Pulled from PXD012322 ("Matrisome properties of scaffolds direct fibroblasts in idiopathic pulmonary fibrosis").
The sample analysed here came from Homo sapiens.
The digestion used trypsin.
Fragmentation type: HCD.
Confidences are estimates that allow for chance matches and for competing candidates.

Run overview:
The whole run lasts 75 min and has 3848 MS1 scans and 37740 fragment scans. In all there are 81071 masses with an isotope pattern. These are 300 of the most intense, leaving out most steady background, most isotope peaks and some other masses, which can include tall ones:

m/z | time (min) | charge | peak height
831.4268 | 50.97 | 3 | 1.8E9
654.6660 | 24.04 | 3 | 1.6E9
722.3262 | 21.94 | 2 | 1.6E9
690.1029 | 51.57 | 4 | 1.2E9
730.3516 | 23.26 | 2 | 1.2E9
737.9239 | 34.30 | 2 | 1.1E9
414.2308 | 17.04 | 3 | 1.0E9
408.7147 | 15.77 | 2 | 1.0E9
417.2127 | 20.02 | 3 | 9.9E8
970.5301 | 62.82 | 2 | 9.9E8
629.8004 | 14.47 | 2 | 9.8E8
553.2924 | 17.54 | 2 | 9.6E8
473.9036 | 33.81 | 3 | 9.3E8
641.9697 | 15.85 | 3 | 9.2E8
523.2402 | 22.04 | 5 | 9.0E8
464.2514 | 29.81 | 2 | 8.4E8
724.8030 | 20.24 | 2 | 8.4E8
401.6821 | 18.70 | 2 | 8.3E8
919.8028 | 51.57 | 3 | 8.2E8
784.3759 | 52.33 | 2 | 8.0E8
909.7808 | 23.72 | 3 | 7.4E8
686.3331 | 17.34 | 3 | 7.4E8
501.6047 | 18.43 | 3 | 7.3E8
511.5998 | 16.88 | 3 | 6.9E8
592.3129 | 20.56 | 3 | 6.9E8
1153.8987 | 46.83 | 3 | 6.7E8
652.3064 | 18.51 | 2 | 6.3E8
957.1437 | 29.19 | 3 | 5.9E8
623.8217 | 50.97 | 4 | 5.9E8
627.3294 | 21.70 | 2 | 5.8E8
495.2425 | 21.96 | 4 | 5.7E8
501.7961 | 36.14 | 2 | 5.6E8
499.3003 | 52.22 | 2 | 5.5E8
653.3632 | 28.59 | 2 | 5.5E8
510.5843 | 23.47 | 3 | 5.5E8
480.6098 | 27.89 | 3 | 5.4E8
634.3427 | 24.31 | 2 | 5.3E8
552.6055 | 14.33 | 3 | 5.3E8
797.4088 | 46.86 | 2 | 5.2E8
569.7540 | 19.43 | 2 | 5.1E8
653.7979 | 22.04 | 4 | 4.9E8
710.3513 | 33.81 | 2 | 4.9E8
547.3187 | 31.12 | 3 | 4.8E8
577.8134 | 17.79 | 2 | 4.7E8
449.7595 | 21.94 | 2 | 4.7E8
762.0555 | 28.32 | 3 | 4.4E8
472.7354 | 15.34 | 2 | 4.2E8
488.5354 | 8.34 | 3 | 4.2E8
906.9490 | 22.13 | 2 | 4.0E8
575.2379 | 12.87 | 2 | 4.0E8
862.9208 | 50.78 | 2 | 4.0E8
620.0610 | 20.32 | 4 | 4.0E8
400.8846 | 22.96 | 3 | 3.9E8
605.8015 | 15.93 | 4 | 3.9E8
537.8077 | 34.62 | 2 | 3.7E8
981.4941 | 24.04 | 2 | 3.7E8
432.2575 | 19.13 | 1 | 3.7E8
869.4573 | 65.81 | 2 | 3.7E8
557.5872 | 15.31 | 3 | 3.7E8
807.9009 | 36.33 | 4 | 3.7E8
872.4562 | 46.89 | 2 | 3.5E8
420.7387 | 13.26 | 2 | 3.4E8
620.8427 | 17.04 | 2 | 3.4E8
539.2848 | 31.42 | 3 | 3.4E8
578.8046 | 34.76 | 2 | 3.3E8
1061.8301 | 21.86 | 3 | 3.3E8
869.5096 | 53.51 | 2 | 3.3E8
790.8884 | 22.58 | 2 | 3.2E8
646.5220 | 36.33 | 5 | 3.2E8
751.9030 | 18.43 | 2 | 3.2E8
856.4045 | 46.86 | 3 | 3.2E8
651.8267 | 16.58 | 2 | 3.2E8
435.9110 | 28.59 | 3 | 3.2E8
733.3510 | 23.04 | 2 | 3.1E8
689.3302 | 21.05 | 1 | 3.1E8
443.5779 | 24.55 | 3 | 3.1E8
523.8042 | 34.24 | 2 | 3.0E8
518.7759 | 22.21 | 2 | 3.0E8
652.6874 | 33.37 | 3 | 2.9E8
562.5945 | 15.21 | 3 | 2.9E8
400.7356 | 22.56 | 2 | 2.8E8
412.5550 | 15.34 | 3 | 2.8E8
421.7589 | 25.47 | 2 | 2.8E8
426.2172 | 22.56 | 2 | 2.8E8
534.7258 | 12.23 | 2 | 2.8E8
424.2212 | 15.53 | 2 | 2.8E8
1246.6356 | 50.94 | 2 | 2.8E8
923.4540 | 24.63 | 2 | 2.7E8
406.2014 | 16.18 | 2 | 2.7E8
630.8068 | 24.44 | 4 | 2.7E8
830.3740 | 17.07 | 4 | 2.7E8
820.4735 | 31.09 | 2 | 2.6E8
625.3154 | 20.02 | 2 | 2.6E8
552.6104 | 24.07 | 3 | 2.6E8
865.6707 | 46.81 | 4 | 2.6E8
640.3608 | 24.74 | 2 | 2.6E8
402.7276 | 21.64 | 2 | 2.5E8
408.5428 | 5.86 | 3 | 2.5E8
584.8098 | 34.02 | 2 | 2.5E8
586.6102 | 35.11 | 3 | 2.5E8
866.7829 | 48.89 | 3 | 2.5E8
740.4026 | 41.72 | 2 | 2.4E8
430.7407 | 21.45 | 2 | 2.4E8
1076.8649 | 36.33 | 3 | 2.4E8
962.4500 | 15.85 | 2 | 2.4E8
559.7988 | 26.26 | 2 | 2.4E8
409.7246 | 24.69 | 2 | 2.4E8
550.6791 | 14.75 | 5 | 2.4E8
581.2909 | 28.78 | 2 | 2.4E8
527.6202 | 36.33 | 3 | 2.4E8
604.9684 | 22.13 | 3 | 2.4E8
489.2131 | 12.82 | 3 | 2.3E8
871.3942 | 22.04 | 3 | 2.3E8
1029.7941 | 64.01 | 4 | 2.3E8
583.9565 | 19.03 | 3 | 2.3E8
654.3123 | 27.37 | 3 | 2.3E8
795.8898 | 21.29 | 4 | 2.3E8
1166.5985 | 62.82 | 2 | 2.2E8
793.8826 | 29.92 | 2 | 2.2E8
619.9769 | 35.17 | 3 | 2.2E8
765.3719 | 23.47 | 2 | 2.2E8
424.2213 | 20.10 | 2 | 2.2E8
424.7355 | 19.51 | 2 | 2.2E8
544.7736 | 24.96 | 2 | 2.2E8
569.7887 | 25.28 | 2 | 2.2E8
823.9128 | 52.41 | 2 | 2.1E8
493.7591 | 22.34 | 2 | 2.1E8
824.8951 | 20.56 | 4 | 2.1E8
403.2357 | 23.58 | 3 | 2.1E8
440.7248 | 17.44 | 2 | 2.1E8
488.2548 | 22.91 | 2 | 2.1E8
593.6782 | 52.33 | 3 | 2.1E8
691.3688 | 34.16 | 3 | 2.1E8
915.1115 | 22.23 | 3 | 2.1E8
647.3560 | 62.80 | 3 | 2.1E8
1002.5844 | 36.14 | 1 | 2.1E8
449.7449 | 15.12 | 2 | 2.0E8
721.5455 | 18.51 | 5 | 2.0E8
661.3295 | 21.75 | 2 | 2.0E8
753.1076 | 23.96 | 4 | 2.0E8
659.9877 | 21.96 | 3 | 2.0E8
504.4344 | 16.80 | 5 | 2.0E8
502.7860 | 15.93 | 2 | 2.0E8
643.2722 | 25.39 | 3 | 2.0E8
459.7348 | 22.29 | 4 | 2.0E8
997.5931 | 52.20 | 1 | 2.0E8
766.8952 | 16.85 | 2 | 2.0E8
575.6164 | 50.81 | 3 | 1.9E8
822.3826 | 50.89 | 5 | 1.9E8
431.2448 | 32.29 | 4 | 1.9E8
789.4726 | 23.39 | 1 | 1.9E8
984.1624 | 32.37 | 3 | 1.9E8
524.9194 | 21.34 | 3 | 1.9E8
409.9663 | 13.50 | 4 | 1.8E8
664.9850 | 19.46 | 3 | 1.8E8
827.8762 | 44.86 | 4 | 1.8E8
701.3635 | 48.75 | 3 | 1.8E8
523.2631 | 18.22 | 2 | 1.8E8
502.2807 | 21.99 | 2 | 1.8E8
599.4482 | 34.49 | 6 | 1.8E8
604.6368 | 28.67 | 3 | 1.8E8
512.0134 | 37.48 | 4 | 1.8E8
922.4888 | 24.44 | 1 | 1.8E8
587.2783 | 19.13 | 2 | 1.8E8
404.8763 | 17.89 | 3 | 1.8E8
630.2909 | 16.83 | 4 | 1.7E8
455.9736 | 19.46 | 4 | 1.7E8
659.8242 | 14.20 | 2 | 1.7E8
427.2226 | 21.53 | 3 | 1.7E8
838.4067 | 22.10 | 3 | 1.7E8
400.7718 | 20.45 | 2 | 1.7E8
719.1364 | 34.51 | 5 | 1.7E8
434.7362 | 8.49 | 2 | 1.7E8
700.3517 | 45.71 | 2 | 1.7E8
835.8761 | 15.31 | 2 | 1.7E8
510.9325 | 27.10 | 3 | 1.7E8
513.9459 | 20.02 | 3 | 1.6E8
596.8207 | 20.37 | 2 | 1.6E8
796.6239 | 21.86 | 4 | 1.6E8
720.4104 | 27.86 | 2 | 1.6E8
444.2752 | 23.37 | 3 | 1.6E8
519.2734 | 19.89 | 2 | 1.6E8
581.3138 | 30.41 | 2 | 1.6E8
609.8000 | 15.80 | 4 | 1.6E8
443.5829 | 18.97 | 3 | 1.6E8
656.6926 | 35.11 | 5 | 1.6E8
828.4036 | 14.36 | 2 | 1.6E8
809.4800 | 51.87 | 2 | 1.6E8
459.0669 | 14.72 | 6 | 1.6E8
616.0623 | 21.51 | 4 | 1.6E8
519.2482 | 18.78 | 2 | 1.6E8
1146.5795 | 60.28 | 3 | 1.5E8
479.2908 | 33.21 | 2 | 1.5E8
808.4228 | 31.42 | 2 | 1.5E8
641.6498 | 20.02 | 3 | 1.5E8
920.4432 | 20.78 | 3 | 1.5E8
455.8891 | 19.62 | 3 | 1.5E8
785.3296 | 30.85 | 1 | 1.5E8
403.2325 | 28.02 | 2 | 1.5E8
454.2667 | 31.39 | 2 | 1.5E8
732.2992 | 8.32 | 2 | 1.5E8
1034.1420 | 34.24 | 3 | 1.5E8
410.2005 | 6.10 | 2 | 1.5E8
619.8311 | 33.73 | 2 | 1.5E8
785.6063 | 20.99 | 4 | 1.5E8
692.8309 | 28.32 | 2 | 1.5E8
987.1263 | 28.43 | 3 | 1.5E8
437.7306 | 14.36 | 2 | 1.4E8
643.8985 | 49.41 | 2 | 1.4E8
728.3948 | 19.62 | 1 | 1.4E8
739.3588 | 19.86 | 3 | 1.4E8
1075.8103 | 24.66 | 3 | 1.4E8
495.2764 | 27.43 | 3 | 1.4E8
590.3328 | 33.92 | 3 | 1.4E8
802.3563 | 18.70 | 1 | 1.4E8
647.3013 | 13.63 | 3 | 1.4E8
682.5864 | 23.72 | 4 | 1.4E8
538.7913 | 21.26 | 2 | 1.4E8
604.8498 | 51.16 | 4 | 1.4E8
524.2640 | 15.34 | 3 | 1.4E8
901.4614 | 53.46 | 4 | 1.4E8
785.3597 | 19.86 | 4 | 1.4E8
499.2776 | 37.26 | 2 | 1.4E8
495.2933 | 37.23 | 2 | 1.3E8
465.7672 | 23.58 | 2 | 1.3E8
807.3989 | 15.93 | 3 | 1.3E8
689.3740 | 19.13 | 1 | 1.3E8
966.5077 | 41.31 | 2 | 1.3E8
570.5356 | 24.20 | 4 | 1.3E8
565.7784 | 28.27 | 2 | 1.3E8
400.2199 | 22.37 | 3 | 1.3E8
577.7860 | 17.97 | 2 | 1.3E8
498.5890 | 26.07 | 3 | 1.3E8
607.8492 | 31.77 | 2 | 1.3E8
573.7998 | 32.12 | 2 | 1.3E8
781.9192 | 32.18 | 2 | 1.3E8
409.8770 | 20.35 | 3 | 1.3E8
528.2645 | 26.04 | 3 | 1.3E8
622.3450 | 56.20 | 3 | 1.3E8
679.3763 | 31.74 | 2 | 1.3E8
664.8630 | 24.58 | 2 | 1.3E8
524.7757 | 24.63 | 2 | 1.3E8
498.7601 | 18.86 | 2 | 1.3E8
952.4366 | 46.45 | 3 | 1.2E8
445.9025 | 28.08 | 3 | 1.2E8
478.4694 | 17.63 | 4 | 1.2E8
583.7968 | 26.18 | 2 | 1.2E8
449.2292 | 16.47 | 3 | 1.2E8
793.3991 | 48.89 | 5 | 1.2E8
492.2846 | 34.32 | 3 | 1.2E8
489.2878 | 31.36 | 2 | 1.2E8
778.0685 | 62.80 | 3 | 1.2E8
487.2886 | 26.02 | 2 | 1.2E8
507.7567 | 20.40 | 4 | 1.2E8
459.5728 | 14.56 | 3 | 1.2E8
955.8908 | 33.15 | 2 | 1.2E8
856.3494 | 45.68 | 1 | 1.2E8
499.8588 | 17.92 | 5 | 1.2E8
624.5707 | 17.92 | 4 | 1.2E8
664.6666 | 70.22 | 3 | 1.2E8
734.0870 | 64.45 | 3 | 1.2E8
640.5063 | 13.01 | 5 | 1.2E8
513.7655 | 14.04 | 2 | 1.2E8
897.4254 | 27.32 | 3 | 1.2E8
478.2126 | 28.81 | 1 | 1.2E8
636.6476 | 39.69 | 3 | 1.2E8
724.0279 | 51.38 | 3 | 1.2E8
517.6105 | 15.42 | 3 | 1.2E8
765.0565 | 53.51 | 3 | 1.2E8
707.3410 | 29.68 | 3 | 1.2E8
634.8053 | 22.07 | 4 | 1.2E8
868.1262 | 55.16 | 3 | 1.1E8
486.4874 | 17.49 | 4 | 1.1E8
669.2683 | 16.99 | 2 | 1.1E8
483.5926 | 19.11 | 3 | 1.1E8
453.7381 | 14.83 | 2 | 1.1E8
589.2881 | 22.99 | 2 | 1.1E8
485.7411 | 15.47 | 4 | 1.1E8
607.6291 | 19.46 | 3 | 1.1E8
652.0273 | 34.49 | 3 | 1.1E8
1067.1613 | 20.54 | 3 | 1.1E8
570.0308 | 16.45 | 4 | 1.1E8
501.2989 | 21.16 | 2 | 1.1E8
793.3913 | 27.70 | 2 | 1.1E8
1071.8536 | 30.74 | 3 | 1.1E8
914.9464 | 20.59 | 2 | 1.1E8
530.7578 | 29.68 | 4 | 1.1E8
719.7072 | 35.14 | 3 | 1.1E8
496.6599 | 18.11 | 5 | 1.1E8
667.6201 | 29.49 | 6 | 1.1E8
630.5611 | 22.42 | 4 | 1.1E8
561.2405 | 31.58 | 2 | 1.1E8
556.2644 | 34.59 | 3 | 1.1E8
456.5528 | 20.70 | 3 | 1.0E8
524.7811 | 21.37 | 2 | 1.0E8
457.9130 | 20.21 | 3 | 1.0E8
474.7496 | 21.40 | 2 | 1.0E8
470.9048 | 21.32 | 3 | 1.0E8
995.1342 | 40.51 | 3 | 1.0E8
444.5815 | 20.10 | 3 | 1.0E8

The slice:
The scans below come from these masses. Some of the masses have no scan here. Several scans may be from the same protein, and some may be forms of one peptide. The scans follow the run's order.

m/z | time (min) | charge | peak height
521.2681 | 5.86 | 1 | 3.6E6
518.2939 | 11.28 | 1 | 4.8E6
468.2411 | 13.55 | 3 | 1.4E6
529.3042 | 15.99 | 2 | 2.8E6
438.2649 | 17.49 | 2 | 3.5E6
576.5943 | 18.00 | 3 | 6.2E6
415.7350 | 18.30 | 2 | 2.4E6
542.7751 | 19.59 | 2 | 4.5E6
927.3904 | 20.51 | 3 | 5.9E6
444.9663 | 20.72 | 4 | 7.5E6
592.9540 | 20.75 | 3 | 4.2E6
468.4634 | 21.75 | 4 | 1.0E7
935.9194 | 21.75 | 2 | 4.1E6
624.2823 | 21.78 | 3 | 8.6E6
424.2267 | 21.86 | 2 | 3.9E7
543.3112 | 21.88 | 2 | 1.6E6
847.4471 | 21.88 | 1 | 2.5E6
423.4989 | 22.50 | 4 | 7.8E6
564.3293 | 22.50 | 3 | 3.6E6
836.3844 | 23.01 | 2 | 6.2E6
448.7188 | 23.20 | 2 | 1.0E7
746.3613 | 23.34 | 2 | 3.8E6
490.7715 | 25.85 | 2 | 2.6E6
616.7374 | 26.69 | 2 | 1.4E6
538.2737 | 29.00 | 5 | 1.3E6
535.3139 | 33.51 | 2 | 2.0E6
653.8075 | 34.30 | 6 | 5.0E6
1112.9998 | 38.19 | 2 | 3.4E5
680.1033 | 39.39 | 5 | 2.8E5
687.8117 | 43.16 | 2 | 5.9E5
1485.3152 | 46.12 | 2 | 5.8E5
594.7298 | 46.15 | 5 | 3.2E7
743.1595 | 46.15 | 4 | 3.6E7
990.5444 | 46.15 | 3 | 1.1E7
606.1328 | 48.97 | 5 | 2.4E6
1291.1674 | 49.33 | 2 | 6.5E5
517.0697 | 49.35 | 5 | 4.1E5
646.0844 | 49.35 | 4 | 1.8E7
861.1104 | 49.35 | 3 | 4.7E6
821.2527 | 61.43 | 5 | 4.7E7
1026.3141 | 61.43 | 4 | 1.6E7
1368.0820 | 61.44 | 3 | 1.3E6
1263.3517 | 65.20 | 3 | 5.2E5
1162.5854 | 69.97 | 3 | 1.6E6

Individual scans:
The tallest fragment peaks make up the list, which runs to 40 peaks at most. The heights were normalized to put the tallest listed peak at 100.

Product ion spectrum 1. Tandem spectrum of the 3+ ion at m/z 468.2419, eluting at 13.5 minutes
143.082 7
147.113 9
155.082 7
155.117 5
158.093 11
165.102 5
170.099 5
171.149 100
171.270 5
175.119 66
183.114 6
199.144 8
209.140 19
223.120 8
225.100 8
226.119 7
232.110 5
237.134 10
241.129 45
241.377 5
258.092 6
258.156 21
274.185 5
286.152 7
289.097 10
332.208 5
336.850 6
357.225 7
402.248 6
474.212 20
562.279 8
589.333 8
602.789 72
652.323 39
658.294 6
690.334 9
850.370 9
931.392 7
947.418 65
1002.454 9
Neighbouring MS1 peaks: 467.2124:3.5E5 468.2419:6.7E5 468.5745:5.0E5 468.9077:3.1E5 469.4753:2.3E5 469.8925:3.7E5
Explained peaks: 175.119: y1, 274.185: y2, 402.248: y3, 562.279: y4, 690.334: y5, 850.370: y6, 947.418: y7, 474.212: y7 2+, 602.789: y9 2+, 652.323: y10 2+, 199.144: b2, 158.093: y1-NH3, 171.149: a2, 258.092: PC[Carbamidomethyl] internal, 258.156: TR internal, 289.097: C[Carbamidomethyl]Q internal, 357.225: VTR internal
Assignment: VVTRPC[Carbamidomethyl]QC[Carbamidomethyl]QVR
Match confidence: 0.99
From: Protein Wnt-9a (WNT9A, O14904)

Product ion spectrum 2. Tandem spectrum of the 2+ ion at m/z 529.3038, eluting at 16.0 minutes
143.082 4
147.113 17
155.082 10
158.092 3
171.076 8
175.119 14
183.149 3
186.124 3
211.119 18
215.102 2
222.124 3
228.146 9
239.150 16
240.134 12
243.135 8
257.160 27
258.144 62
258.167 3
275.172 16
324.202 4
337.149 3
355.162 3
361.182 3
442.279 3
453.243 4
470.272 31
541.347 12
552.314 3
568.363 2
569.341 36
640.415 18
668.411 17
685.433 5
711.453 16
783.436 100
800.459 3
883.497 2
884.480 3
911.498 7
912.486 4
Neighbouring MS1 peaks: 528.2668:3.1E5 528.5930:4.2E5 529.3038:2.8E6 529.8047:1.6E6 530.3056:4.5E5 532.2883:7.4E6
Explained peaks: 147.113: y1, 275.172: y2, 228.146: b2, 470.272: b4, 569.341: b5, 668.411: b6, 783.436: b7, 911.498: b8, 257.160: y2-H2O, 258.144: y2-NH3, 211.119: b2-NH3, 324.202: b3-NH3, 453.243: b4-NH3, 552.314: b5-NH3, 442.279: a4, 541.347: a5, 640.415: a6, 883.497: a8, 215.102: VD internal, 243.135: LE internal
Assignment: ARLEVVDQK
Match confidence: 0.99
From: Growth/differentiation factor 10 (GDF10, P55107)

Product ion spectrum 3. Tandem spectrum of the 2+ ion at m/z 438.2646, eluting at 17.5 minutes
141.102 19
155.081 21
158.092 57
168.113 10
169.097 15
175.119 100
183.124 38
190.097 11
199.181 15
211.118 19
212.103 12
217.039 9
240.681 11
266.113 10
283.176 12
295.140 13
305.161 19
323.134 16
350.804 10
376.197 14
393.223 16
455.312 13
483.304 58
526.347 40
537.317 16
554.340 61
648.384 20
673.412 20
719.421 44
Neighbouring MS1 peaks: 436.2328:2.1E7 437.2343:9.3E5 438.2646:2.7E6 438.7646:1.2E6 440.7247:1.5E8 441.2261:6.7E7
Explained peaks: 175.119: y1, 393.223: y3, 648.384: y6, 719.421: y7, 483.304: b5, 554.340: b6, 158.092: y1-NH3, 305.161: y2-NH3, 376.197: y3-NH3, 211.118: b2-NH3, 537.317: b6-NH3, 455.312: a5, 526.347: a6
Assignment: RALAAAFR
Match confidence: 0.99
From: Matrix metalloproteinase-23 (MMP23B, O75900)

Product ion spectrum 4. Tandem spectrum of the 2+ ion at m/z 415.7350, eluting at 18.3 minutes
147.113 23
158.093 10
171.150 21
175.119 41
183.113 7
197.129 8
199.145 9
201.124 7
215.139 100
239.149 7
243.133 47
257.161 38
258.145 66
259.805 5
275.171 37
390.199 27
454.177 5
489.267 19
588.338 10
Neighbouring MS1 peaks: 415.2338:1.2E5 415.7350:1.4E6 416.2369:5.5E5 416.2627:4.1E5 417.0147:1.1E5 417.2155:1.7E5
Relative to scan 2, the neutral mass is about 227.14 Da lighter. The peaks in common include that scan's y1 and y2. Moved by the same mass: scan 2's b4 to 243.133 (b2 here).
Explained peaks: 147.113: y1, 275.171: y2, 390.199: y3, 489.267: y4, 588.338: y5, 243.133: b2, 257.161: y2-H2O, 258.145: y2-NH3, 215.139: a2, 171.150: VV-CO internal, 199.145: VV internal
Assignment: LEVVDQK
Match confidence: 0.98
From: Growth/differentiation factor 10 (GDF10, P55107)

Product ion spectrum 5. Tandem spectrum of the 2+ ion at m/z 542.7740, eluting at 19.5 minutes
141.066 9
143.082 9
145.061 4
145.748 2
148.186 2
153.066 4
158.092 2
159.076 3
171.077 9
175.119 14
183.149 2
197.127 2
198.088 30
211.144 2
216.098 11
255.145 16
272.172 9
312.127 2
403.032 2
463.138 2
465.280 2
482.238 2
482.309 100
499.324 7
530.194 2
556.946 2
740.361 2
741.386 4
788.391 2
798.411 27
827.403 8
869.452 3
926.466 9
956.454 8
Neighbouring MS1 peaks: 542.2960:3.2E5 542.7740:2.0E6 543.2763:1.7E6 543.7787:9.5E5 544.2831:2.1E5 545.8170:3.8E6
Explained peaks: 175.119: y1, 272.172: y2, 482.309: y4, 741.386: y7, 798.411: y8, 869.452: y9, 926.466: y10, 159.076: b2, 216.098: b3, 158.092: y1-NH3, 255.145: y2-NH3, 465.280: y4-NH3, 141.066: b2-H2O, 198.088: b3-H2O, 145.061: SG internal, 183.149: PL-CO internal, 211.144: PL internal
Assignment: ASGAGGSDPLPR
Match confidence: 0.99
From: Protein Wnt-9a (WNT9A, O14904)

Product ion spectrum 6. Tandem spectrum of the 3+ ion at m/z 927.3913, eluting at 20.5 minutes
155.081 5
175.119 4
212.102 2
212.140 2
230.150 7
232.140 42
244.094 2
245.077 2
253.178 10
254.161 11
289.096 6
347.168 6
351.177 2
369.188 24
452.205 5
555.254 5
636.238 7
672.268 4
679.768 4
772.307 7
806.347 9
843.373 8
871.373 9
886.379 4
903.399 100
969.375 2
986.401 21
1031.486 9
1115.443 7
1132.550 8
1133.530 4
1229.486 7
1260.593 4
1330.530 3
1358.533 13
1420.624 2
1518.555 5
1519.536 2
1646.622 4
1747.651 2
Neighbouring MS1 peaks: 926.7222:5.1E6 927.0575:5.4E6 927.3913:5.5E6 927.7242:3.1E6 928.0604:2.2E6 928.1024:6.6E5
Explained peaks: no ion series assigned
Assignment: unknown

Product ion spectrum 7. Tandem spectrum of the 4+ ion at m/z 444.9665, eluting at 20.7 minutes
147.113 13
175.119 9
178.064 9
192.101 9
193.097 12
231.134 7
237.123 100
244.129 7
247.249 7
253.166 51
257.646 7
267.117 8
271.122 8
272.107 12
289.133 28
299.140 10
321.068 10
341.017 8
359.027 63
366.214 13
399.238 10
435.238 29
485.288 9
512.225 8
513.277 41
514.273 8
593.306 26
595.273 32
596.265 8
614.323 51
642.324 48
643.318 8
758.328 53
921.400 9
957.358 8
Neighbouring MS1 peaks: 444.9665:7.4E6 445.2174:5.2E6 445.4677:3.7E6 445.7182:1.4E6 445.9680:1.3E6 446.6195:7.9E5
Explained peaks: 147.113: y1, 435.238: y3, 595.273: y4, 758.328: y5, 921.400: y6, 399.238: b3, 513.277: b4, 642.324: b5, 253.166: b2-NH3, 485.288: a4
Assignment: LRENELTYYC[Carbamidomethyl]C[Carbamidomethyl]KK
Match confidence: 0.99
From: CD59 glycoprotein (CD59, P13987)

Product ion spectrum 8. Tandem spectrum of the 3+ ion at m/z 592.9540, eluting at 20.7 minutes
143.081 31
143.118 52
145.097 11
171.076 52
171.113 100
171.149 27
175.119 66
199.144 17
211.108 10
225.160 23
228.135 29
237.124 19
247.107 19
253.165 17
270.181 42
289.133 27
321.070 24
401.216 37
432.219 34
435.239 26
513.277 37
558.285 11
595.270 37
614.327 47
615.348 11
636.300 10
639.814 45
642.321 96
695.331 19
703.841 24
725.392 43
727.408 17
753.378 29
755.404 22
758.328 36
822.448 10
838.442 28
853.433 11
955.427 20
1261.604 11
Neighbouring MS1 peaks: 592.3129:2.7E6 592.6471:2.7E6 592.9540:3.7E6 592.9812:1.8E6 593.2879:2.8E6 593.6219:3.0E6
The same neutral mass as scan 7, at another charge and at about the same time. Recurring here: that scan's b4, b5, y3, y4 and y5.
Explained peaks: 435.239: y3, 595.270: y4, 758.328: y5, 513.277: b4, 642.321: b5, 755.404: b6, 253.165: b2-NH3, 838.442: b7-H2O, 614.327: a5, 727.408: a6
Assignment: LRENELTYYC[Carbamidomethyl]C[Carbamidomethyl]KK
Match confidence: 0.99
From: CD59 glycoprotein (CD59, P13987)

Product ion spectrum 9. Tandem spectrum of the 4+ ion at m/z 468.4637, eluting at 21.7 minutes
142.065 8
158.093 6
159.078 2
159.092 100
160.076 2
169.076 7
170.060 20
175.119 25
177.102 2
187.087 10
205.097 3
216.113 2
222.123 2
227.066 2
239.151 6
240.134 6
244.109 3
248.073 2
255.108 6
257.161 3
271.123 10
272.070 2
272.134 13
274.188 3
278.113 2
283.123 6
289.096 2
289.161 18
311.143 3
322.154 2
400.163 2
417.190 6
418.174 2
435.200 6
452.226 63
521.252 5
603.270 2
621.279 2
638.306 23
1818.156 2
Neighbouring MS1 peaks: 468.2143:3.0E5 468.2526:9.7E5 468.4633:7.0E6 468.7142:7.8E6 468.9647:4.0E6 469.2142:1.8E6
Explained peaks: 175.119: y1, 289.161: y2, 452.226: y3, 638.306: y4, 257.161: b2, 417.190: b3, 158.093: y1-NH3, 272.134: y2-NH3, 435.200: y3-NH3, 621.279: y4-NH3, 311.143: y4-NH3 2+, 239.151: b2-H2O, 240.134: b2-NH3, 400.163: b3-NH3, 216.113: GW-CO internal, 244.109: GW internal, 278.113: YN internal, 289.096: QC[Carbamidomethyl] internal, 159.092: Imm-W
Assignment: KQC[Carbamidomethyl]SKEDGGGWWYNR
Match confidence: 0.90
From: Fibrinogen beta chain (FGB, P02675)

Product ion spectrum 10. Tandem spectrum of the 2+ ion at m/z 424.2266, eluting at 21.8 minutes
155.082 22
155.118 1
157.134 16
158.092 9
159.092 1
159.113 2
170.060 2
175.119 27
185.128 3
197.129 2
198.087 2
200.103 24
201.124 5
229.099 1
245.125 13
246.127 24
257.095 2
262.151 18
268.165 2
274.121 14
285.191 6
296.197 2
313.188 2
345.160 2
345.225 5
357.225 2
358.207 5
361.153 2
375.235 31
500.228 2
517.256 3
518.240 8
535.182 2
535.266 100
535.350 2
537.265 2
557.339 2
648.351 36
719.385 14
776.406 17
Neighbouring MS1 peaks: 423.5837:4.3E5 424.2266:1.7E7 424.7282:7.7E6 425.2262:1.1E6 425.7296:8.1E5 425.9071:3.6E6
Explained peaks: 175.119: y1, 262.151: y2, 375.235: y3, 535.266: y4, 648.351: y5, 719.385: y6, 776.406: y7, 200.103: b3, 313.188: b4, 158.092: y1-NH3, 245.125: y2-NH3, 357.225: y3-H2O, 358.207: y3-NH3, 517.256: y4-H2O, 518.240: y4-NH3, 285.191: a4, 157.134: AL-CO internal, 185.128: AL internal, 201.124: LS internal, 246.127: LC[Carbamidomethyl]-CO internal, 274.121: LC[Carbamidomethyl] internal, 345.160: ALC[Carbamidomethyl] internal, 361.153: C[Carbamidomethyl]LS internal
Assignment: AGALC[Carbamidomethyl]LSR
Match confidence: 0.99
From: Alpha-2-macroglobulin (A2M, Q7SIH1, Bos taurus), a common contaminant

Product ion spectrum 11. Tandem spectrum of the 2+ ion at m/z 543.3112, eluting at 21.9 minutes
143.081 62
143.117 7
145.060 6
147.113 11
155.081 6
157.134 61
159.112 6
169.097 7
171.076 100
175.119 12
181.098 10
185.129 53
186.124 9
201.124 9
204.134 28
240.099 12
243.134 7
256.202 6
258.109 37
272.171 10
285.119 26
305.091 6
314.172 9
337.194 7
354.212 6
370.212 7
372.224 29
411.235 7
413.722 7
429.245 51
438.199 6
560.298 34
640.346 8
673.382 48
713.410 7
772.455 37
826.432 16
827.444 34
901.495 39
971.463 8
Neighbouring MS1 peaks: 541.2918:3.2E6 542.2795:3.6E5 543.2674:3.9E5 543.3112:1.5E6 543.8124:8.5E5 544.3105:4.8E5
Explained peaks: 175.119: y1, 272.171: y2, 560.298: y4, 673.382: y5, 337.194: y5 2+, 772.455: y6, 901.495: y7, 185.129: b2, 314.172: b3, 157.134: a2
Assignment: ALEVLC[Carbamidomethyl]KPR
Match confidence: 0.99
From: Growth/differentiation factor 10 (GDF10, P55107)

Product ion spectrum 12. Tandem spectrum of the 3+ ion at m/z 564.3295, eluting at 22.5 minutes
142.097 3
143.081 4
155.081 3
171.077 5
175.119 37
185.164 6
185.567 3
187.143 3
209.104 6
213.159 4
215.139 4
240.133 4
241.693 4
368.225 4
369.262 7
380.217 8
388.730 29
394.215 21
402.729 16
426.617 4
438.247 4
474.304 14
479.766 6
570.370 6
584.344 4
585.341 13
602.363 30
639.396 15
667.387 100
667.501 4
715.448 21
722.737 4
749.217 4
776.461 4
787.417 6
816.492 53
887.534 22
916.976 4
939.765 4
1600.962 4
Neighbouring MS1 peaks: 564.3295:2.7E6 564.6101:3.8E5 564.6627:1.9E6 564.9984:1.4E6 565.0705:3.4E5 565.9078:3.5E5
Explained peaks: 175.119: y1, 474.304: y4, 602.363: y5, 715.448: y6, 816.492: y7, 887.534: y8, 213.159: b2, 369.262: b3, 667.387: b6, 402.729: b7 2+, 438.247: b8 2+, 585.341: y5-NH3, 787.417: b7-NH3, 394.215: b7-NH3 2+, 479.766: b9-H2O 2+, 185.164: a2, 639.396: a6, 187.143: TI-CO internal, 209.104: HA internal, 215.139: TI internal
Assignment: IVRPSNHATIQSIVR
Match confidence: 0.99
From: Growth/differentiation factor 10 (GDF10, P55107)

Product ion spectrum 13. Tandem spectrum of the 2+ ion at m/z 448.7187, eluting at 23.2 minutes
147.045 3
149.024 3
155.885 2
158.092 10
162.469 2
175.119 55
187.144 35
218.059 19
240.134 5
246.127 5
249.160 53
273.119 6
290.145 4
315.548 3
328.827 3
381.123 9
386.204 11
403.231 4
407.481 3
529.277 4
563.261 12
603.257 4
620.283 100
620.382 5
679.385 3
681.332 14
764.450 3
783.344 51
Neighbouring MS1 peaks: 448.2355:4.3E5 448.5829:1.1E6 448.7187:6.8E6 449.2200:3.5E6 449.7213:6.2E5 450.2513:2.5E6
Explained peaks: 175.119: y1, 290.145: y2, 403.231: y3, 563.261: y4, 620.283: y5, 783.344: y6, 158.092: y1-NH3, 273.119: y2-NH3, 386.204: y3-NH3, 603.257: y5-NH3, 249.160: a2, 218.059: GC[Carbamidomethyl] internal, 381.123: YGC[Carbamidomethyl] internal
Assignment: LYGC[Carbamidomethyl]LDR
Match confidence: 0.99
From: Matrix metalloproteinase-23 (MMP23B, O75900)

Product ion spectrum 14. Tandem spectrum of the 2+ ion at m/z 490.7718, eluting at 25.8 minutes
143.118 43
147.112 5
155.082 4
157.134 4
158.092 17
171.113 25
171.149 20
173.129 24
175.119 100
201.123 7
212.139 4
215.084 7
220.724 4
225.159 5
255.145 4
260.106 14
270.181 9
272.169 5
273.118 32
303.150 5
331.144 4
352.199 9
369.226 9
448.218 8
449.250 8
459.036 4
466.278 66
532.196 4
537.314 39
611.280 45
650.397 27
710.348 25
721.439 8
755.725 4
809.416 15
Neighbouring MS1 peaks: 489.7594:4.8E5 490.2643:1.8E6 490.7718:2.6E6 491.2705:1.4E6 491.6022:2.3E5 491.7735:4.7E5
Explained peaks: 175.119: y1, 272.169: y2, 369.226: y3, 466.278: y4, 537.314: y5, 650.397: y6, 721.439: y7, 260.106: b3, 331.144: b4, 158.092: y1-NH3, 255.145: y2-NH3, 352.199: y3-NH3, 449.250: y4-NH3, 303.150: a4
Assignment: GAMALAPPPR
Match confidence: 0.99
From: Growth/differentiation factor 10 (GDF10, P55107)

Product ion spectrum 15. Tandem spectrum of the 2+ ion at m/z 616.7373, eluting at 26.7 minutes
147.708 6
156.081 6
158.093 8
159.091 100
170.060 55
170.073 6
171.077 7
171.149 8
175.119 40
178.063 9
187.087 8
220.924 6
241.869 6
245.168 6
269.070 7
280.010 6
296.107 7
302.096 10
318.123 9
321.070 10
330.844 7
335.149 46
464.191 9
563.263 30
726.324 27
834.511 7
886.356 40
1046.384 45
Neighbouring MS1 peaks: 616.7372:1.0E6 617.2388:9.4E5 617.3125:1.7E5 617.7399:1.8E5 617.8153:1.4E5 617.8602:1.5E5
Explained peaks: 175.119: y1, 335.149: y2, 464.191: y3, 563.263: y4, 726.324: y5, 886.356: y6, 1046.384: y7, 158.093: y1-NH3, 318.123: y2-NH3, 321.070: C[Carbamidomethyl]C[Carbamidomethyl] internal, 159.091: Imm-W
Assignment: WC[Carbamidomethyl]C[Carbamidomethyl]YVEC[Carbamidomethyl]R
Match confidence: 0.99
From: Protein Wnt-9a (WNT9A, O14904)

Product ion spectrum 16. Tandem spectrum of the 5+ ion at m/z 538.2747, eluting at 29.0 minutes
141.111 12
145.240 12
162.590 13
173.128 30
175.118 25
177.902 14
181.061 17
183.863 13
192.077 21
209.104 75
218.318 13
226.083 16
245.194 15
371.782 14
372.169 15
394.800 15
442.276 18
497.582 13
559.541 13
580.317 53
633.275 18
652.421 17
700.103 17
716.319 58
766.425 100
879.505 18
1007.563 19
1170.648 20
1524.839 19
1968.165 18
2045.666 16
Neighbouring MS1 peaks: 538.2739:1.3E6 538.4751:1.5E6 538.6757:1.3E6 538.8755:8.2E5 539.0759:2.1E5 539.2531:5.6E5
Explained peaks: 175.118: y1, 580.317: y4, 766.425: y6, 879.505: y7, 1007.563: y8, 1170.648: y9, 209.104: b2, 372.169: b3, 633.275: b6, 716.319: b7-H2O
Assignment: AHYGGFTVQNEANKYQISVNKYR
Match confidence: 0.90
From: Fibrinogen beta chain (FGB, P02675)

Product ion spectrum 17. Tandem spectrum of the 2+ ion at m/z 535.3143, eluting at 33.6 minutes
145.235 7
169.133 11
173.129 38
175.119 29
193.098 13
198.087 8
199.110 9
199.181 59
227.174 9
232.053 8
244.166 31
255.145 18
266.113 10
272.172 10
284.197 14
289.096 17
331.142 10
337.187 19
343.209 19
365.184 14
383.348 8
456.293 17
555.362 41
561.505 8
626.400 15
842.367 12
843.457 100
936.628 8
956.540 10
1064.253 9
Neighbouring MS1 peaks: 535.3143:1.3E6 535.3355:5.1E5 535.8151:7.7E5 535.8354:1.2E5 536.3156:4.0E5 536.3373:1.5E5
Explained peaks: 175.119: y1, 272.172: y2, 343.209: y3, 456.293: y4, 555.362: y5, 626.400: y6, 843.457: y8, 956.540: y9, 227.174: b2, 284.197: b3, 255.145: y2-NH3, 199.181: a2, 289.096: GC[Carbamidomethyl]A internal, 331.142: LGC[Carbamidomethyl] internal
Assignment: LLGC[Carbamidomethyl]AVLAPR
Match confidence: 0.99
From: Carboxypeptidase Z (CPZ, Q66K79)

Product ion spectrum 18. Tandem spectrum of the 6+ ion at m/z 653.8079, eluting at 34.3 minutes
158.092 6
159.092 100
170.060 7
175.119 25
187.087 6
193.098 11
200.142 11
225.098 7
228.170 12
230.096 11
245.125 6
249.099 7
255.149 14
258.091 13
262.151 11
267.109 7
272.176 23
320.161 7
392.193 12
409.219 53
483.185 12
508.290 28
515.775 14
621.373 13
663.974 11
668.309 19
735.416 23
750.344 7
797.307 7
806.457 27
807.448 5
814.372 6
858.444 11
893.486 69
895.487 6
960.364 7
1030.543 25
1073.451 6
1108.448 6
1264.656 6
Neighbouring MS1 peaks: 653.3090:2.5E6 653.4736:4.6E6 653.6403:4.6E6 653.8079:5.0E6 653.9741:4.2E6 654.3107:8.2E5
Explained peaks: 175.119: y1, 262.151: y2, 409.219: y3, 508.290: y4, 621.373: y5, 735.416: y6, 806.457: y7, 893.486: y8, 1030.543: y9, 515.775: y9 2+, 1264.656: y11, 663.974: y17 3+, 228.170: b2, 858.444: b7, 668.309: b11 2+, 158.092: y1-NH3, 245.125: y2-NH3, 392.193: y3-NH3, 225.098: HS internal, 230.096: PC[Carbamidomethyl]-CO internal, 249.099: EH-H2O internal, 258.091: PC[Carbamidomethyl] internal, 267.109: EH internal, 483.185: SEEH internal, 159.092: Imm-W
Assignment: VKYKDHSPC[Carbamidomethyl]YGYQWLSEEHQDAYHSANLVFSR selected as M+3
Match confidence: 0.85
From: Alpha-2-macroglobulin (A2M, Q7SIH1, Bos taurus), a common contaminant

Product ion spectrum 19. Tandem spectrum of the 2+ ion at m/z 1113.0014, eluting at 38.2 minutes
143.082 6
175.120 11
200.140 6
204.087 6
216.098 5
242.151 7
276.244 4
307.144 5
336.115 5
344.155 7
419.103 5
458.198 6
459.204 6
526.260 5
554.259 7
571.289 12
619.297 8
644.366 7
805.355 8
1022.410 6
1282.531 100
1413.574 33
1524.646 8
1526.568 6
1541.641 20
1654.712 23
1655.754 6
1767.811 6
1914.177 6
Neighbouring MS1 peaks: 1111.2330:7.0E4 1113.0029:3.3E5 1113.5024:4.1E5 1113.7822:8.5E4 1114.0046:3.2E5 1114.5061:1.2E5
Explained peaks: 175.120: y1, 619.297: y5, 805.355: y7, 1022.410: y9, 1282.531: y11, 1413.574: y12, 1541.641: y13, 1654.712: y14, 1767.811: y15, 216.098: b2, 344.155: b3, 458.198: b4, 571.289: b5, 554.259: b5-NH3, 242.151: LQ internal
Assignment: NTQNLLQMPYGC[Carbamidomethyl]GEQNMAR
Match confidence: 0.99
From: Alpha-2-macroglobulin (A2M, Q7SIH1, Bos taurus), a common contaminant

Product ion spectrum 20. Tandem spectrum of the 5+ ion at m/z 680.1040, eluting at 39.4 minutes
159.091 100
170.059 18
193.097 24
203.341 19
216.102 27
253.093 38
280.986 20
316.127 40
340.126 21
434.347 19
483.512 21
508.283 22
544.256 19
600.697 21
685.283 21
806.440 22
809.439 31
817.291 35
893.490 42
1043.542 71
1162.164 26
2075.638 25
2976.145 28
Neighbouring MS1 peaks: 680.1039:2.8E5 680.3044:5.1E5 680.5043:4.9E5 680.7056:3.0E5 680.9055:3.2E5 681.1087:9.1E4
Explained peaks: 508.283: y4, 806.440: y7, 893.490: y8, 253.093: b2, 340.126: b3, 817.291: b7, 159.091: Imm-W
Assignment: DHSPC[Carbamidomethyl]YGYQWLSEEHQDAYHSANLVFSR
Match confidence: 0.60
From: Alpha-2-macroglobulin (A2M, Q7SIH1, Bos taurus), a common contaminant, if the peptide is right

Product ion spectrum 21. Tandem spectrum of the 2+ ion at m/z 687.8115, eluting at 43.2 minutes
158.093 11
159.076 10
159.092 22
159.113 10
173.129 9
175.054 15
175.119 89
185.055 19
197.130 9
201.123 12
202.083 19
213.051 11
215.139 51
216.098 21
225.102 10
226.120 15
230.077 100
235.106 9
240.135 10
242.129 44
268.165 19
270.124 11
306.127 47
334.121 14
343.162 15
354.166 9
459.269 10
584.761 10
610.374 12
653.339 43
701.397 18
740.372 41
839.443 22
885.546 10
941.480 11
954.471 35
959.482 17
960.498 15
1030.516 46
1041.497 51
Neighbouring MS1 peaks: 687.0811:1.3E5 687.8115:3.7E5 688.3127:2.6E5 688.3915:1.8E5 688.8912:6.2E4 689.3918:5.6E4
Explained peaks: 175.119: y1, 653.339: y5, 740.372: y6, 839.443: y7, 954.471: y8, 1041.497: y9, 334.121: b2, 158.093: y1-NH3, 270.124: b2-CH4SO, 306.127: a2, 159.092: Imm-W
Assignment: M[Oxidation]WSDVSPFSFR
Match confidence: 0.98
From: Matrix metalloproteinase-23 (MMP23B, O75900)
Probably mixed in: DNLAEELEGVAGR, 2+, precursor 686.84. Ions: 230.077: b2, 343.162: b3, 459.269: y5, 701.397: y7, 959.482: y9, 1030.516: y10

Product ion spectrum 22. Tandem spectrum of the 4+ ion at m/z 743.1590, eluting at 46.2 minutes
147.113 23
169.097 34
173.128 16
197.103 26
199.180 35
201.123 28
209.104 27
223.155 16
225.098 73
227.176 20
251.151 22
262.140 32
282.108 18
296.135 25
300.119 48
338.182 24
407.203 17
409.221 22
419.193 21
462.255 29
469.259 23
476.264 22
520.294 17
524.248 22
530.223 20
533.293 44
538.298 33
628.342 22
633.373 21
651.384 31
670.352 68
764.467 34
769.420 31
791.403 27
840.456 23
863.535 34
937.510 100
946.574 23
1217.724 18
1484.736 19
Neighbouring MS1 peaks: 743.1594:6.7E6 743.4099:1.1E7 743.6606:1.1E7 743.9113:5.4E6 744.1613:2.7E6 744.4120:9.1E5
Explained peaks: 147.113: y1, 262.140: y2, 462.255: y4, 533.293: y5, 670.352: y6, 769.420: y7, 840.456: y8, 937.510: y9, 469.259: y9 2+, 1484.736: y14, 227.176: b2, 538.298: b5, 651.384: b6, 764.467: b7, 863.535: b8, 633.373: b6-H2O, 946.574: b9-H2O, 1217.724: b12-H2O, 199.180: a2, 169.097: PA internal, 173.128: LS-CO internal, 197.103: SH-CO internal, 201.123: LS internal, 209.104: HA internal, 223.155: HL-CO internal, 225.098: SH internal, 251.151: HL internal, 282.108: PSD-H2O internal, 296.135: ASH internal, 300.119: PSD internal, 338.182: LSH internal, 409.221: LASH internal, 476.264: PAVHA internal
Assignment: LLSHSLLVTLASHLPSDFTPAVHASLDK
Match confidence: 0.99
From: Hemoglobin subunit alpha (HBA, P01966, Bos taurus) (or a close relative), a common contaminant

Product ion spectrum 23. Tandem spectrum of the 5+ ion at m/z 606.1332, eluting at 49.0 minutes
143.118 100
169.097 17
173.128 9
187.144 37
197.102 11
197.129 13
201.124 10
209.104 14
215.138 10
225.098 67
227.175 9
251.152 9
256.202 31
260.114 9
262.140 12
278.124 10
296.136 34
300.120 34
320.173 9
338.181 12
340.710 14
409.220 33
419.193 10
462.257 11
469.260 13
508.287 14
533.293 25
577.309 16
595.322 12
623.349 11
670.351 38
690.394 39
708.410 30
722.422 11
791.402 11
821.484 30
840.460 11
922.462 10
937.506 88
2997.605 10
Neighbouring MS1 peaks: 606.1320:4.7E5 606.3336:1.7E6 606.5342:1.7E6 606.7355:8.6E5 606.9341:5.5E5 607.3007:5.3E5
Explained peaks: 262.140: y2, 462.257: y4, 533.293: y5, 670.351: y6, 840.460: y8, 937.506: y9, 469.260: y9 2+, 508.287: b4, 595.322: b5, 708.410: b6, 821.484: b7, 577.309: b5-H2O, 690.394: b6-H2O, 143.118: a1, 256.202: a2, 169.097: PA internal, 173.128: LS-CO internal, 187.144: TL-CO internal, 197.102: SH-CO internal, 197.129: TL-H2O internal, 201.124: LS internal, 209.104: HA internal, 215.138: TL internal, 225.098: SH internal, 227.175: LL internal, 251.152: HL internal, 278.124: ASH-H2O internal, 296.136: ASH internal, 300.120: PSD internal, 320.173: LSH-H2O internal, 338.181: LSH internal, 409.220: LASH internal
Assignment: [Carbamidomethyl]-LLSHSLLVTLASHLPSDFTPAVHASLDK
Match confidence: 0.35
From: Hemoglobin subunit alpha (HBA, P01966, Bos taurus) (or a close relative), a common contaminant, if the peptide is right

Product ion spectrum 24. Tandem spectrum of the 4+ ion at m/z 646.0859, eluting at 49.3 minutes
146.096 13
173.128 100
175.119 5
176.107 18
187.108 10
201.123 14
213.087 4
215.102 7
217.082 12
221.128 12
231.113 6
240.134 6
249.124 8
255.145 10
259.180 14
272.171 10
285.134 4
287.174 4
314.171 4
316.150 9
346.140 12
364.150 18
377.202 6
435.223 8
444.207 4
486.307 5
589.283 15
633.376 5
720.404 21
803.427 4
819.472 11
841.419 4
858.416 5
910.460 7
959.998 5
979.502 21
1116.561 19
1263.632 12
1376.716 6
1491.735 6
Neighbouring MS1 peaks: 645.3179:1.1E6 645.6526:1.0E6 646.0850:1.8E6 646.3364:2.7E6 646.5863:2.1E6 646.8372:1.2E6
Explained peaks: 175.119: y1, 272.171: y2, 486.307: y4, 633.376: y5, 720.404: y6, 819.472: y7, 979.502: y8, 1116.561: y9, 1263.632: y10, 1376.716: y11, 1491.735: y12, 910.460: y15 2+, 959.998: y16 2+, 201.123: b2, 255.145: y2-NH3, 173.128: a2, 187.108: VS internal, 215.102: DV internal, 217.082: TD internal, 221.128: FT-CO internal, 231.113: FT-H2O internal, 249.124: FT internal, 285.134: FH internal, 314.171: DVV internal, 316.150: TDV internal, 346.140: FTD-H2O internal, 364.150: FTD internal, 435.223: VSFT internal, 444.207: AEKD internal
Assignment: SLFTDVVAEKDLFHC[Carbamidomethyl]VSFTLPR
Match confidence: 0.99
From: Alpha-2-macroglobulin (A2M, Q7SIH1, Bos taurus), a common contaminant

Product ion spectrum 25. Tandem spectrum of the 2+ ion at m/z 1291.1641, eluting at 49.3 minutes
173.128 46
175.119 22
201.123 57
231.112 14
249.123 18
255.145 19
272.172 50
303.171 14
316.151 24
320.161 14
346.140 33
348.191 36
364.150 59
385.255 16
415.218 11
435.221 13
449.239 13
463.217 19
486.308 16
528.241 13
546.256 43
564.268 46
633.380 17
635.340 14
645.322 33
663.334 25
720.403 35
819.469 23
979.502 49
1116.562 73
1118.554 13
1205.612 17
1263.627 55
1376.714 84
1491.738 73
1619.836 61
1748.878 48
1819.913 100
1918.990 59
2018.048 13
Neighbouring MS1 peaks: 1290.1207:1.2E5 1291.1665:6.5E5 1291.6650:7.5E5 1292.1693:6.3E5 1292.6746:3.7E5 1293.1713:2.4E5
Same neutral mass as scan 24, at another charge and at about the same time. Shared peaks include scan 24's y4, y6, y7, y8, y9, y10, y11 and y12.
Explained peaks: 175.119: y1, 272.172: y2, 385.255: y3, 486.308: y4, 720.403: y6, 819.469: y7, 979.502: y8, 1116.562: y9, 1263.627: y10, 1376.714: y11, 1491.738: y12, 1619.836: y13, 1748.878: y14, 1819.913: y15, 1918.990: y16, 2018.048: y17, 201.123: b2, 348.191: b3, 449.239: b4, 564.268: b5, 663.334: b6, 1205.612: b11, 255.145: y2-NH3, 546.256: b5-H2O, 645.322: b6-H2O, 173.128: a2, 635.340: a6, 231.112: FT-H2O internal, 249.123: FT internal, 316.151: TDV internal, 346.140: FTD-H2O internal, 364.150: FTD internal, 415.218: TDVV internal, 435.221: VSFT internal, 463.217: FTDV internal
Assignment: SLFTDVVAEKDLFHC[Carbamidomethyl]VSFTLPR
Match confidence: 0.99
From: Alpha-2-macroglobulin (A2M, Q7SIH1, Bos taurus), a common contaminant

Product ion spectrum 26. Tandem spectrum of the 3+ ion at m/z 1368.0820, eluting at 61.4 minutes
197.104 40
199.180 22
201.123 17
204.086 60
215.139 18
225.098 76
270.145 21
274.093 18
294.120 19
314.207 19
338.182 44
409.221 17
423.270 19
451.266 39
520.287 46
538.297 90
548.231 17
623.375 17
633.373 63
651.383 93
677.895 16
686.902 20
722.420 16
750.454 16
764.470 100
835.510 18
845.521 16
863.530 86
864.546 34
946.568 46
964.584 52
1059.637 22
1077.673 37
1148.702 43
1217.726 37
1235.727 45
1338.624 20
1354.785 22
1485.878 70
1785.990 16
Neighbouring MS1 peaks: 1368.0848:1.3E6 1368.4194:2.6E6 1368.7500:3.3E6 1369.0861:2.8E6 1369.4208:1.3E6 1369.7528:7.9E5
Compared with scan 22, this peptide measures about 1132.62 Da heavier. The peaks in common include scan 22's b5, b6, b7 and b8.
Explained peaks: 314.207: b3, 451.266: b4, 538.297: b5, 651.383: b6, 764.470: b7, 863.530: b8, 964.584: b9, 1077.673: b10, 1148.702: b11, 1235.727: b12, 686.902: b13 2+, 1485.878: b14, 633.373: b6-H2O, 845.521: b8-H2O, 423.270: b8-H2O 2+, 946.568: b9-H2O, 1217.726: b12-H2O, 1354.785: b13-H2O, 677.895: b13-H2O 2+, 199.180: a2, 197.104: SH-CO internal, 201.123: LS internal, 215.139: TL internal, 225.098: SH internal, 270.145: TPA internal, 338.182: LSH internal, 409.221: LASH internal, 548.231: PSDFT internal
Assignment: LLSHSLLVTLASHLPSDFTPAVHASLDKFLANVSTVLTS
Match confidence: 0.90
From: Hemoglobin subunit alpha (HBA, P01966, Bos taurus) (or a close relative), a common contaminant

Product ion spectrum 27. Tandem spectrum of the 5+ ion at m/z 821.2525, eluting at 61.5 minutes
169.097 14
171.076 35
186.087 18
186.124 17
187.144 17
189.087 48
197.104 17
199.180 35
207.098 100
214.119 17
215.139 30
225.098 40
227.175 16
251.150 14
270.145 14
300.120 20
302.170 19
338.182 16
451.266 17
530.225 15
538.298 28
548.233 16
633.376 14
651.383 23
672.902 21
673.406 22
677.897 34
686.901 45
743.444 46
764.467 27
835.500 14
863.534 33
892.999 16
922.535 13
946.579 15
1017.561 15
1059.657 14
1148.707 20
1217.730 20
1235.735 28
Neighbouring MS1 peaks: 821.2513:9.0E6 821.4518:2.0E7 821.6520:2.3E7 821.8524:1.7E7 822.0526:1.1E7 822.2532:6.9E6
The same neutral mass as scan 26, in a different charge state and at about the same time. The peaks in common include that scan's b4, b5, b6, b7, b8, b11, b12 and b13 2+.
Explained peaks: 207.098: y2, 227.175: b2, 451.266: b4, 538.298: b5, 651.383: b6, 764.467: b7, 863.534: b8, 1148.707: b11, 1235.735: b12, 686.901: b13 2+, 743.444: b14 2+, 892.999: b17 2+, 189.087: y2-H2O, 302.170: y3-H2O, 633.376: b6-H2O, 946.579: b9-H2O, 1059.657: b10-H2O, 1217.730: b12-H2O, 677.897: b13-H2O 2+, 199.180: a2, 169.097: PA internal, 186.087: AN internal, 186.124: NV-CO internal, 187.144: TL-CO internal, 197.104: SH-CO internal, 214.119: NV internal, 215.139: TL internal, 225.098: SH internal, 251.150: HL internal, 270.145: TPA internal, 300.120: PSD internal, 338.182: LSH internal, 548.233: PSDFT internal
Assignment: LLSHSLLVTLASHLPSDFTPAVHASLDKFLANVSTVLTS
Match confidence: 0.90
From: Hemoglobin subunit alpha (HBA, P01966, Bos taurus) (or a close relative), a common contaminant

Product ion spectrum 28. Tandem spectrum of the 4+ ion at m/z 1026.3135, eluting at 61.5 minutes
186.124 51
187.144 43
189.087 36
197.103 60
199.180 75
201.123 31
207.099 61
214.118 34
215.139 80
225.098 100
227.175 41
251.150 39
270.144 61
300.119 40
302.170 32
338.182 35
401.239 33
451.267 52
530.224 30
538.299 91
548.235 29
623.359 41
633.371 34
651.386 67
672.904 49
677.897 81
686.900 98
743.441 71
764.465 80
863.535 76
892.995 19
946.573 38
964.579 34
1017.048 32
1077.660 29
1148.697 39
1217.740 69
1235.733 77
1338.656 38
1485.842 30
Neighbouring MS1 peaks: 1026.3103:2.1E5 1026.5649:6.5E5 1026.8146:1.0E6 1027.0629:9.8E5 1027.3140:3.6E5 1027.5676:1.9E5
The same neutral mass as scan 26, in a different charge state and at about the same time. Shared peaks include that scan's b6, b7, b8, b9, b10, b11, b12 and b13 2+.
Explained peaks: 207.099: y2, 227.175: b2, 451.267: b4, 538.299: b5, 651.386: b6, 764.465: b7, 863.535: b8, 964.579: b9, 1077.660: b10, 1148.697: b11, 1235.733: b12, 686.900: b13 2+, 743.441: b14 2+, 892.995: b17 2+, 1017.048: b19 2+, 189.087: y2-H2O, 302.170: y3-H2O, 401.239: y4-H2O, 633.371: b6-H2O, 946.573: b9-H2O, 1217.740: b12-H2O, 677.897: b13-H2O 2+, 199.180: a2, 186.124: NV-CO internal, 187.144: TL-CO internal, 197.103: SH-CO internal, 201.123: LS internal, 214.118: NV internal, 215.139: TL internal, 225.098: SH internal, 251.150: HL internal, 270.144: TPA internal, 300.119: PSD internal, 338.182: LSH internal, 548.235: PSDFT internal
Assignment: LLSHSLLVTLASHLPSDFTPAVHASLDKFLANVSTVLTS
Match confidence: 0.90
From: Hemoglobin subunit alpha (HBA, P01966, Bos taurus) (or a close relative), a common contaminant

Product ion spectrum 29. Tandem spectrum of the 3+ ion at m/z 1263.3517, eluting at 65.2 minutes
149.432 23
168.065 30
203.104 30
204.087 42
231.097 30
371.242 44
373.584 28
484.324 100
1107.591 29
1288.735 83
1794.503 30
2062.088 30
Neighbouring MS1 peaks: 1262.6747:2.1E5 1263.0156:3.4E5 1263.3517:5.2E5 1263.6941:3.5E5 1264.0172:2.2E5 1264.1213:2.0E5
Explained peaks: 371.242: y3, 484.324: y4, 1288.735: y11, 231.097: b2, 1107.591: b10, 203.104: a2
Assignment: TEVSNNHVLIYLDKVTNETLTLTFTVLQDIPVR selected as M+2
Match confidence: 0.50
Close rivals: TEVSNNHVLIYLDKVTN[Deamidated]ETLTLTFTVLQDIPVR selected as M+1 [0.05]
From: Alpha-2-macroglobulin (A2M, Q7SIH1, Bos taurus), a common contaminant, if the peptide is right

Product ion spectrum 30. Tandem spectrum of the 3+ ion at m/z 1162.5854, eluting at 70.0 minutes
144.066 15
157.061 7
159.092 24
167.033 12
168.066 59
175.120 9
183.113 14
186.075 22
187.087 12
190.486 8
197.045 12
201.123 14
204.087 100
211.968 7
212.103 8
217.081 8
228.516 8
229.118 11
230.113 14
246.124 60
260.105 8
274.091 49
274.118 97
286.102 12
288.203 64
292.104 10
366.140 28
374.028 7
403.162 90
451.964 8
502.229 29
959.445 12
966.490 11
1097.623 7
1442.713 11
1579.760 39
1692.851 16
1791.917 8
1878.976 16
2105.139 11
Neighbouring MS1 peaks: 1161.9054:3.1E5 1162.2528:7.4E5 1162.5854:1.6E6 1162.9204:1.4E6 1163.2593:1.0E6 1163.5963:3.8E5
Explained peaks: 175.120: y1, 288.203: y2, 959.445: y8, 1442.713: y12, 1579.760: y13, 1692.851: y14, 1791.917: y15, 1878.976: y16, 2105.139: y18, 274.118: b2, 403.162: b3, 502.229: b4, 246.124: a2, 183.113: LS-H2O internal, 201.123: LS internal, 212.103: NP internal, 217.081: SE internal, 229.118: EV internal, 159.092: Imm-W
Assignment: SWEVVEASSEYILLSVLHQLLEGQC[Carbamidomethyl]NPDLR selected as M+1
Match confidence: 0.90
From: Carboxypeptidase Z (CPZ, Q66K79)

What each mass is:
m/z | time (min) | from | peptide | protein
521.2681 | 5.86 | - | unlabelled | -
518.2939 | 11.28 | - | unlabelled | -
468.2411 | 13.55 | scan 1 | VVTRPC[Carbamidomethyl]QC[Carbamidomethyl]QVR | WNT9A
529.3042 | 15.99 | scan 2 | ARLEVVDQK | GDF10
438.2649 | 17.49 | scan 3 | RALAAAFR | MMP23B
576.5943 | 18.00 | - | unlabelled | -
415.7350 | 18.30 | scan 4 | LEVVDQK | GDF10
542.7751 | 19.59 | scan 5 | ASGAGGSDPLPR | WNT9A
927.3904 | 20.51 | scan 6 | unlabelled | -
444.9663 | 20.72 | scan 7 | LRENELTYYC[Carbamidomethyl]C[Carbamidomethyl]KK | CD59
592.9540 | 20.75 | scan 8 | LRENELTYYC[Carbamidomethyl]C[Carbamidomethyl]KK | CD59
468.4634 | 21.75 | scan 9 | KQC[Carbamidomethyl]SKEDGGGWWYNR | FGB
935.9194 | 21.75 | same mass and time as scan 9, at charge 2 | KQC[Carbamidomethyl]SKEDGGGWWYNR | FGB
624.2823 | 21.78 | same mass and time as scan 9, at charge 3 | KQC[Carbamidomethyl]SKEDGGGWWYNR | FGB
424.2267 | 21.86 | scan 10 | AGALC[Carbamidomethyl]LSR | A2M of Bos taurus, a contaminant
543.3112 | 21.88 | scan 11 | ALEVLC[Carbamidomethyl]KPR | GDF10
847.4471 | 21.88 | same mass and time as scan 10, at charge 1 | AGALC[Carbamidomethyl]LSR | A2M of Bos taurus, a contaminant
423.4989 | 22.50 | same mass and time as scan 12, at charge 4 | IVRPSNHATIQSIVR | GDF10
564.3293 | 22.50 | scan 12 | IVRPSNHATIQSIVR | GDF10
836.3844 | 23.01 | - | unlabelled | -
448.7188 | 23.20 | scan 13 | LYGC[Carbamidomethyl]LDR | MMP23B
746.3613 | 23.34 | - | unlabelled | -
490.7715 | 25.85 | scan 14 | GAMALAPPPR | GDF10
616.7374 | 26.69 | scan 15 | WC[Carbamidomethyl]C[Carbamidomethyl]YVEC[Carbamidomethyl]R | WNT9A
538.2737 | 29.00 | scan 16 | AHYGGFTVQNEANKYQISVNKYR | FGB
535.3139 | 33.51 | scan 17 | LLGC[Carbamidomethyl]AVLAPR | CPZ
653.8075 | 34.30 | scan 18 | VKYKDHSPC[Carbamidomethyl]YGYQWLSEEHQDAYHSANLVFSR selected as M+3 | A2M of Bos taurus, a contaminant
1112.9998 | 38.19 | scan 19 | NTQNLLQMPYGC[Carbamidomethyl]GEQNMAR | A2M of Bos taurus, a contaminant
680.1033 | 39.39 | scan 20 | DHSPC[Carbamidomethyl]YGYQWLSEEHQDAYHSANLVFSR (uncertain) | A2M of Bos taurus, a contaminant, if the peptide is right
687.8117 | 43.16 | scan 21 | M[Oxidation]WSDVSPFSFR | MMP23B
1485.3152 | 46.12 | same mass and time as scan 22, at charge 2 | LLSHSLLVTLASHLPSDFTPAVHASLDK | HBA of Bos taurus (or a close relative), a contaminant
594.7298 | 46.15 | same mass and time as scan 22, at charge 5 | LLSHSLLVTLASHLPSDFTPAVHASLDK | HBA of Bos taurus (or a close relative), a contaminant
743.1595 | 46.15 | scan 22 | LLSHSLLVTLASHLPSDFTPAVHASLDK | HBA of Bos taurus (or a close relative), a contaminant
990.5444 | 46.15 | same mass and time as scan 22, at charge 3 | LLSHSLLVTLASHLPSDFTPAVHASLDK | HBA of Bos taurus (or a close relative), a contaminant
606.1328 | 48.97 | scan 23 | [Carbamidomethyl]-LLSHSLLVTLASHLPSDFTPAVHASLDK (only a guess) | HBA of Bos taurus (or a close relative), a contaminant, if the peptide is right
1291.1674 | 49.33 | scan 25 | SLFTDVVAEKDLFHC[Carbamidomethyl]VSFTLPR | A2M of Bos taurus, a contaminant
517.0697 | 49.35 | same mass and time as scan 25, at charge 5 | SLFTDVVAEKDLFHC[Carbamidomethyl]VSFTLPR | A2M of Bos taurus, a contaminant
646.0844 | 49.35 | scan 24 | SLFTDVVAEKDLFHC[Carbamidomethyl]VSFTLPR | A2M of Bos taurus, a contaminant
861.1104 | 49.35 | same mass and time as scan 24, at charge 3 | SLFTDVVAEKDLFHC[Carbamidomethyl]VSFTLPR | A2M of Bos taurus, a contaminant
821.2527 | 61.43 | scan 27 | LLSHSLLVTLASHLPSDFTPAVHASLDKFLANVSTVLTS | HBA of Bos taurus (or a close relative), a contaminant
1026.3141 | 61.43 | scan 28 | LLSHSLLVTLASHLPSDFTPAVHASLDKFLANVSTVLTS | HBA of Bos taurus (or a close relative), a contaminant
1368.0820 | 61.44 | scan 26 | LLSHSLLVTLASHLPSDFTPAVHASLDKFLANVSTVLTS | HBA of Bos taurus (or a close relative), a contaminant
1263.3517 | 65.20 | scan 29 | TEVSNNHVLIYLDKVTNETLTLTFTVLQDIPVR selected as M+2 (uncertain) | A2M of Bos taurus, a contaminant, if the peptide is right
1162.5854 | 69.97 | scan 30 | SWEVVEASSEYILLSVLHQLLEGQC[Carbamidomethyl]NPDLR selected as M+1 | CPZ

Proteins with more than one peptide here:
- Scans 1, 5 and 15: 3 peptides of Protein Wnt-9a (WNT9A, O14904). These scans cover residues 274-285 and 334-352 of its 365 residues.
- Scans 2, 4, 11, 12 and 14: 5 peptides of Growth/differentiation factor 10 (GDF10, P55107). These scans cover residues 104-112, 145-153, 189-198 and 416-430 of its 478 residues.
- Scans 3, 13 and 21: 3 peptides of Matrix metalloproteinase-23 (MMP23B, O75900). These scans cover residues 112-130 and 252-258 of its 390 residues.
- Scans 9 and 16: 2 peptides of Fibrinogen beta chain (FGB, P02675). These scans cover residues 354-376 and 422-436 of its 491 residues.
- Scans 10, 18, 19, 24 and 25: 4 peptides of Alpha-2-macroglobulin (A2M, Q7SIH1, Bos taurus), a common contaminant. These scans cover residues 72-93, 423-454, 769-776 and 998-1016 of its 1510 residues. Scans 20 and 29 may belong here too.
- Scans 17 and 30: 2 peptides of Carboxypeptidase Z (CPZ, Q66K79). These scans cover residues 69-108 of its 652 residues.
- Scans 22, 26, 27 and 28: 2 peptides of Hemoglobin subunit alpha (HBA, P01966, Bos taurus), a common contaminant. These scans cover residues 101-139 of its 142 residues. Scan 23 may belong here too.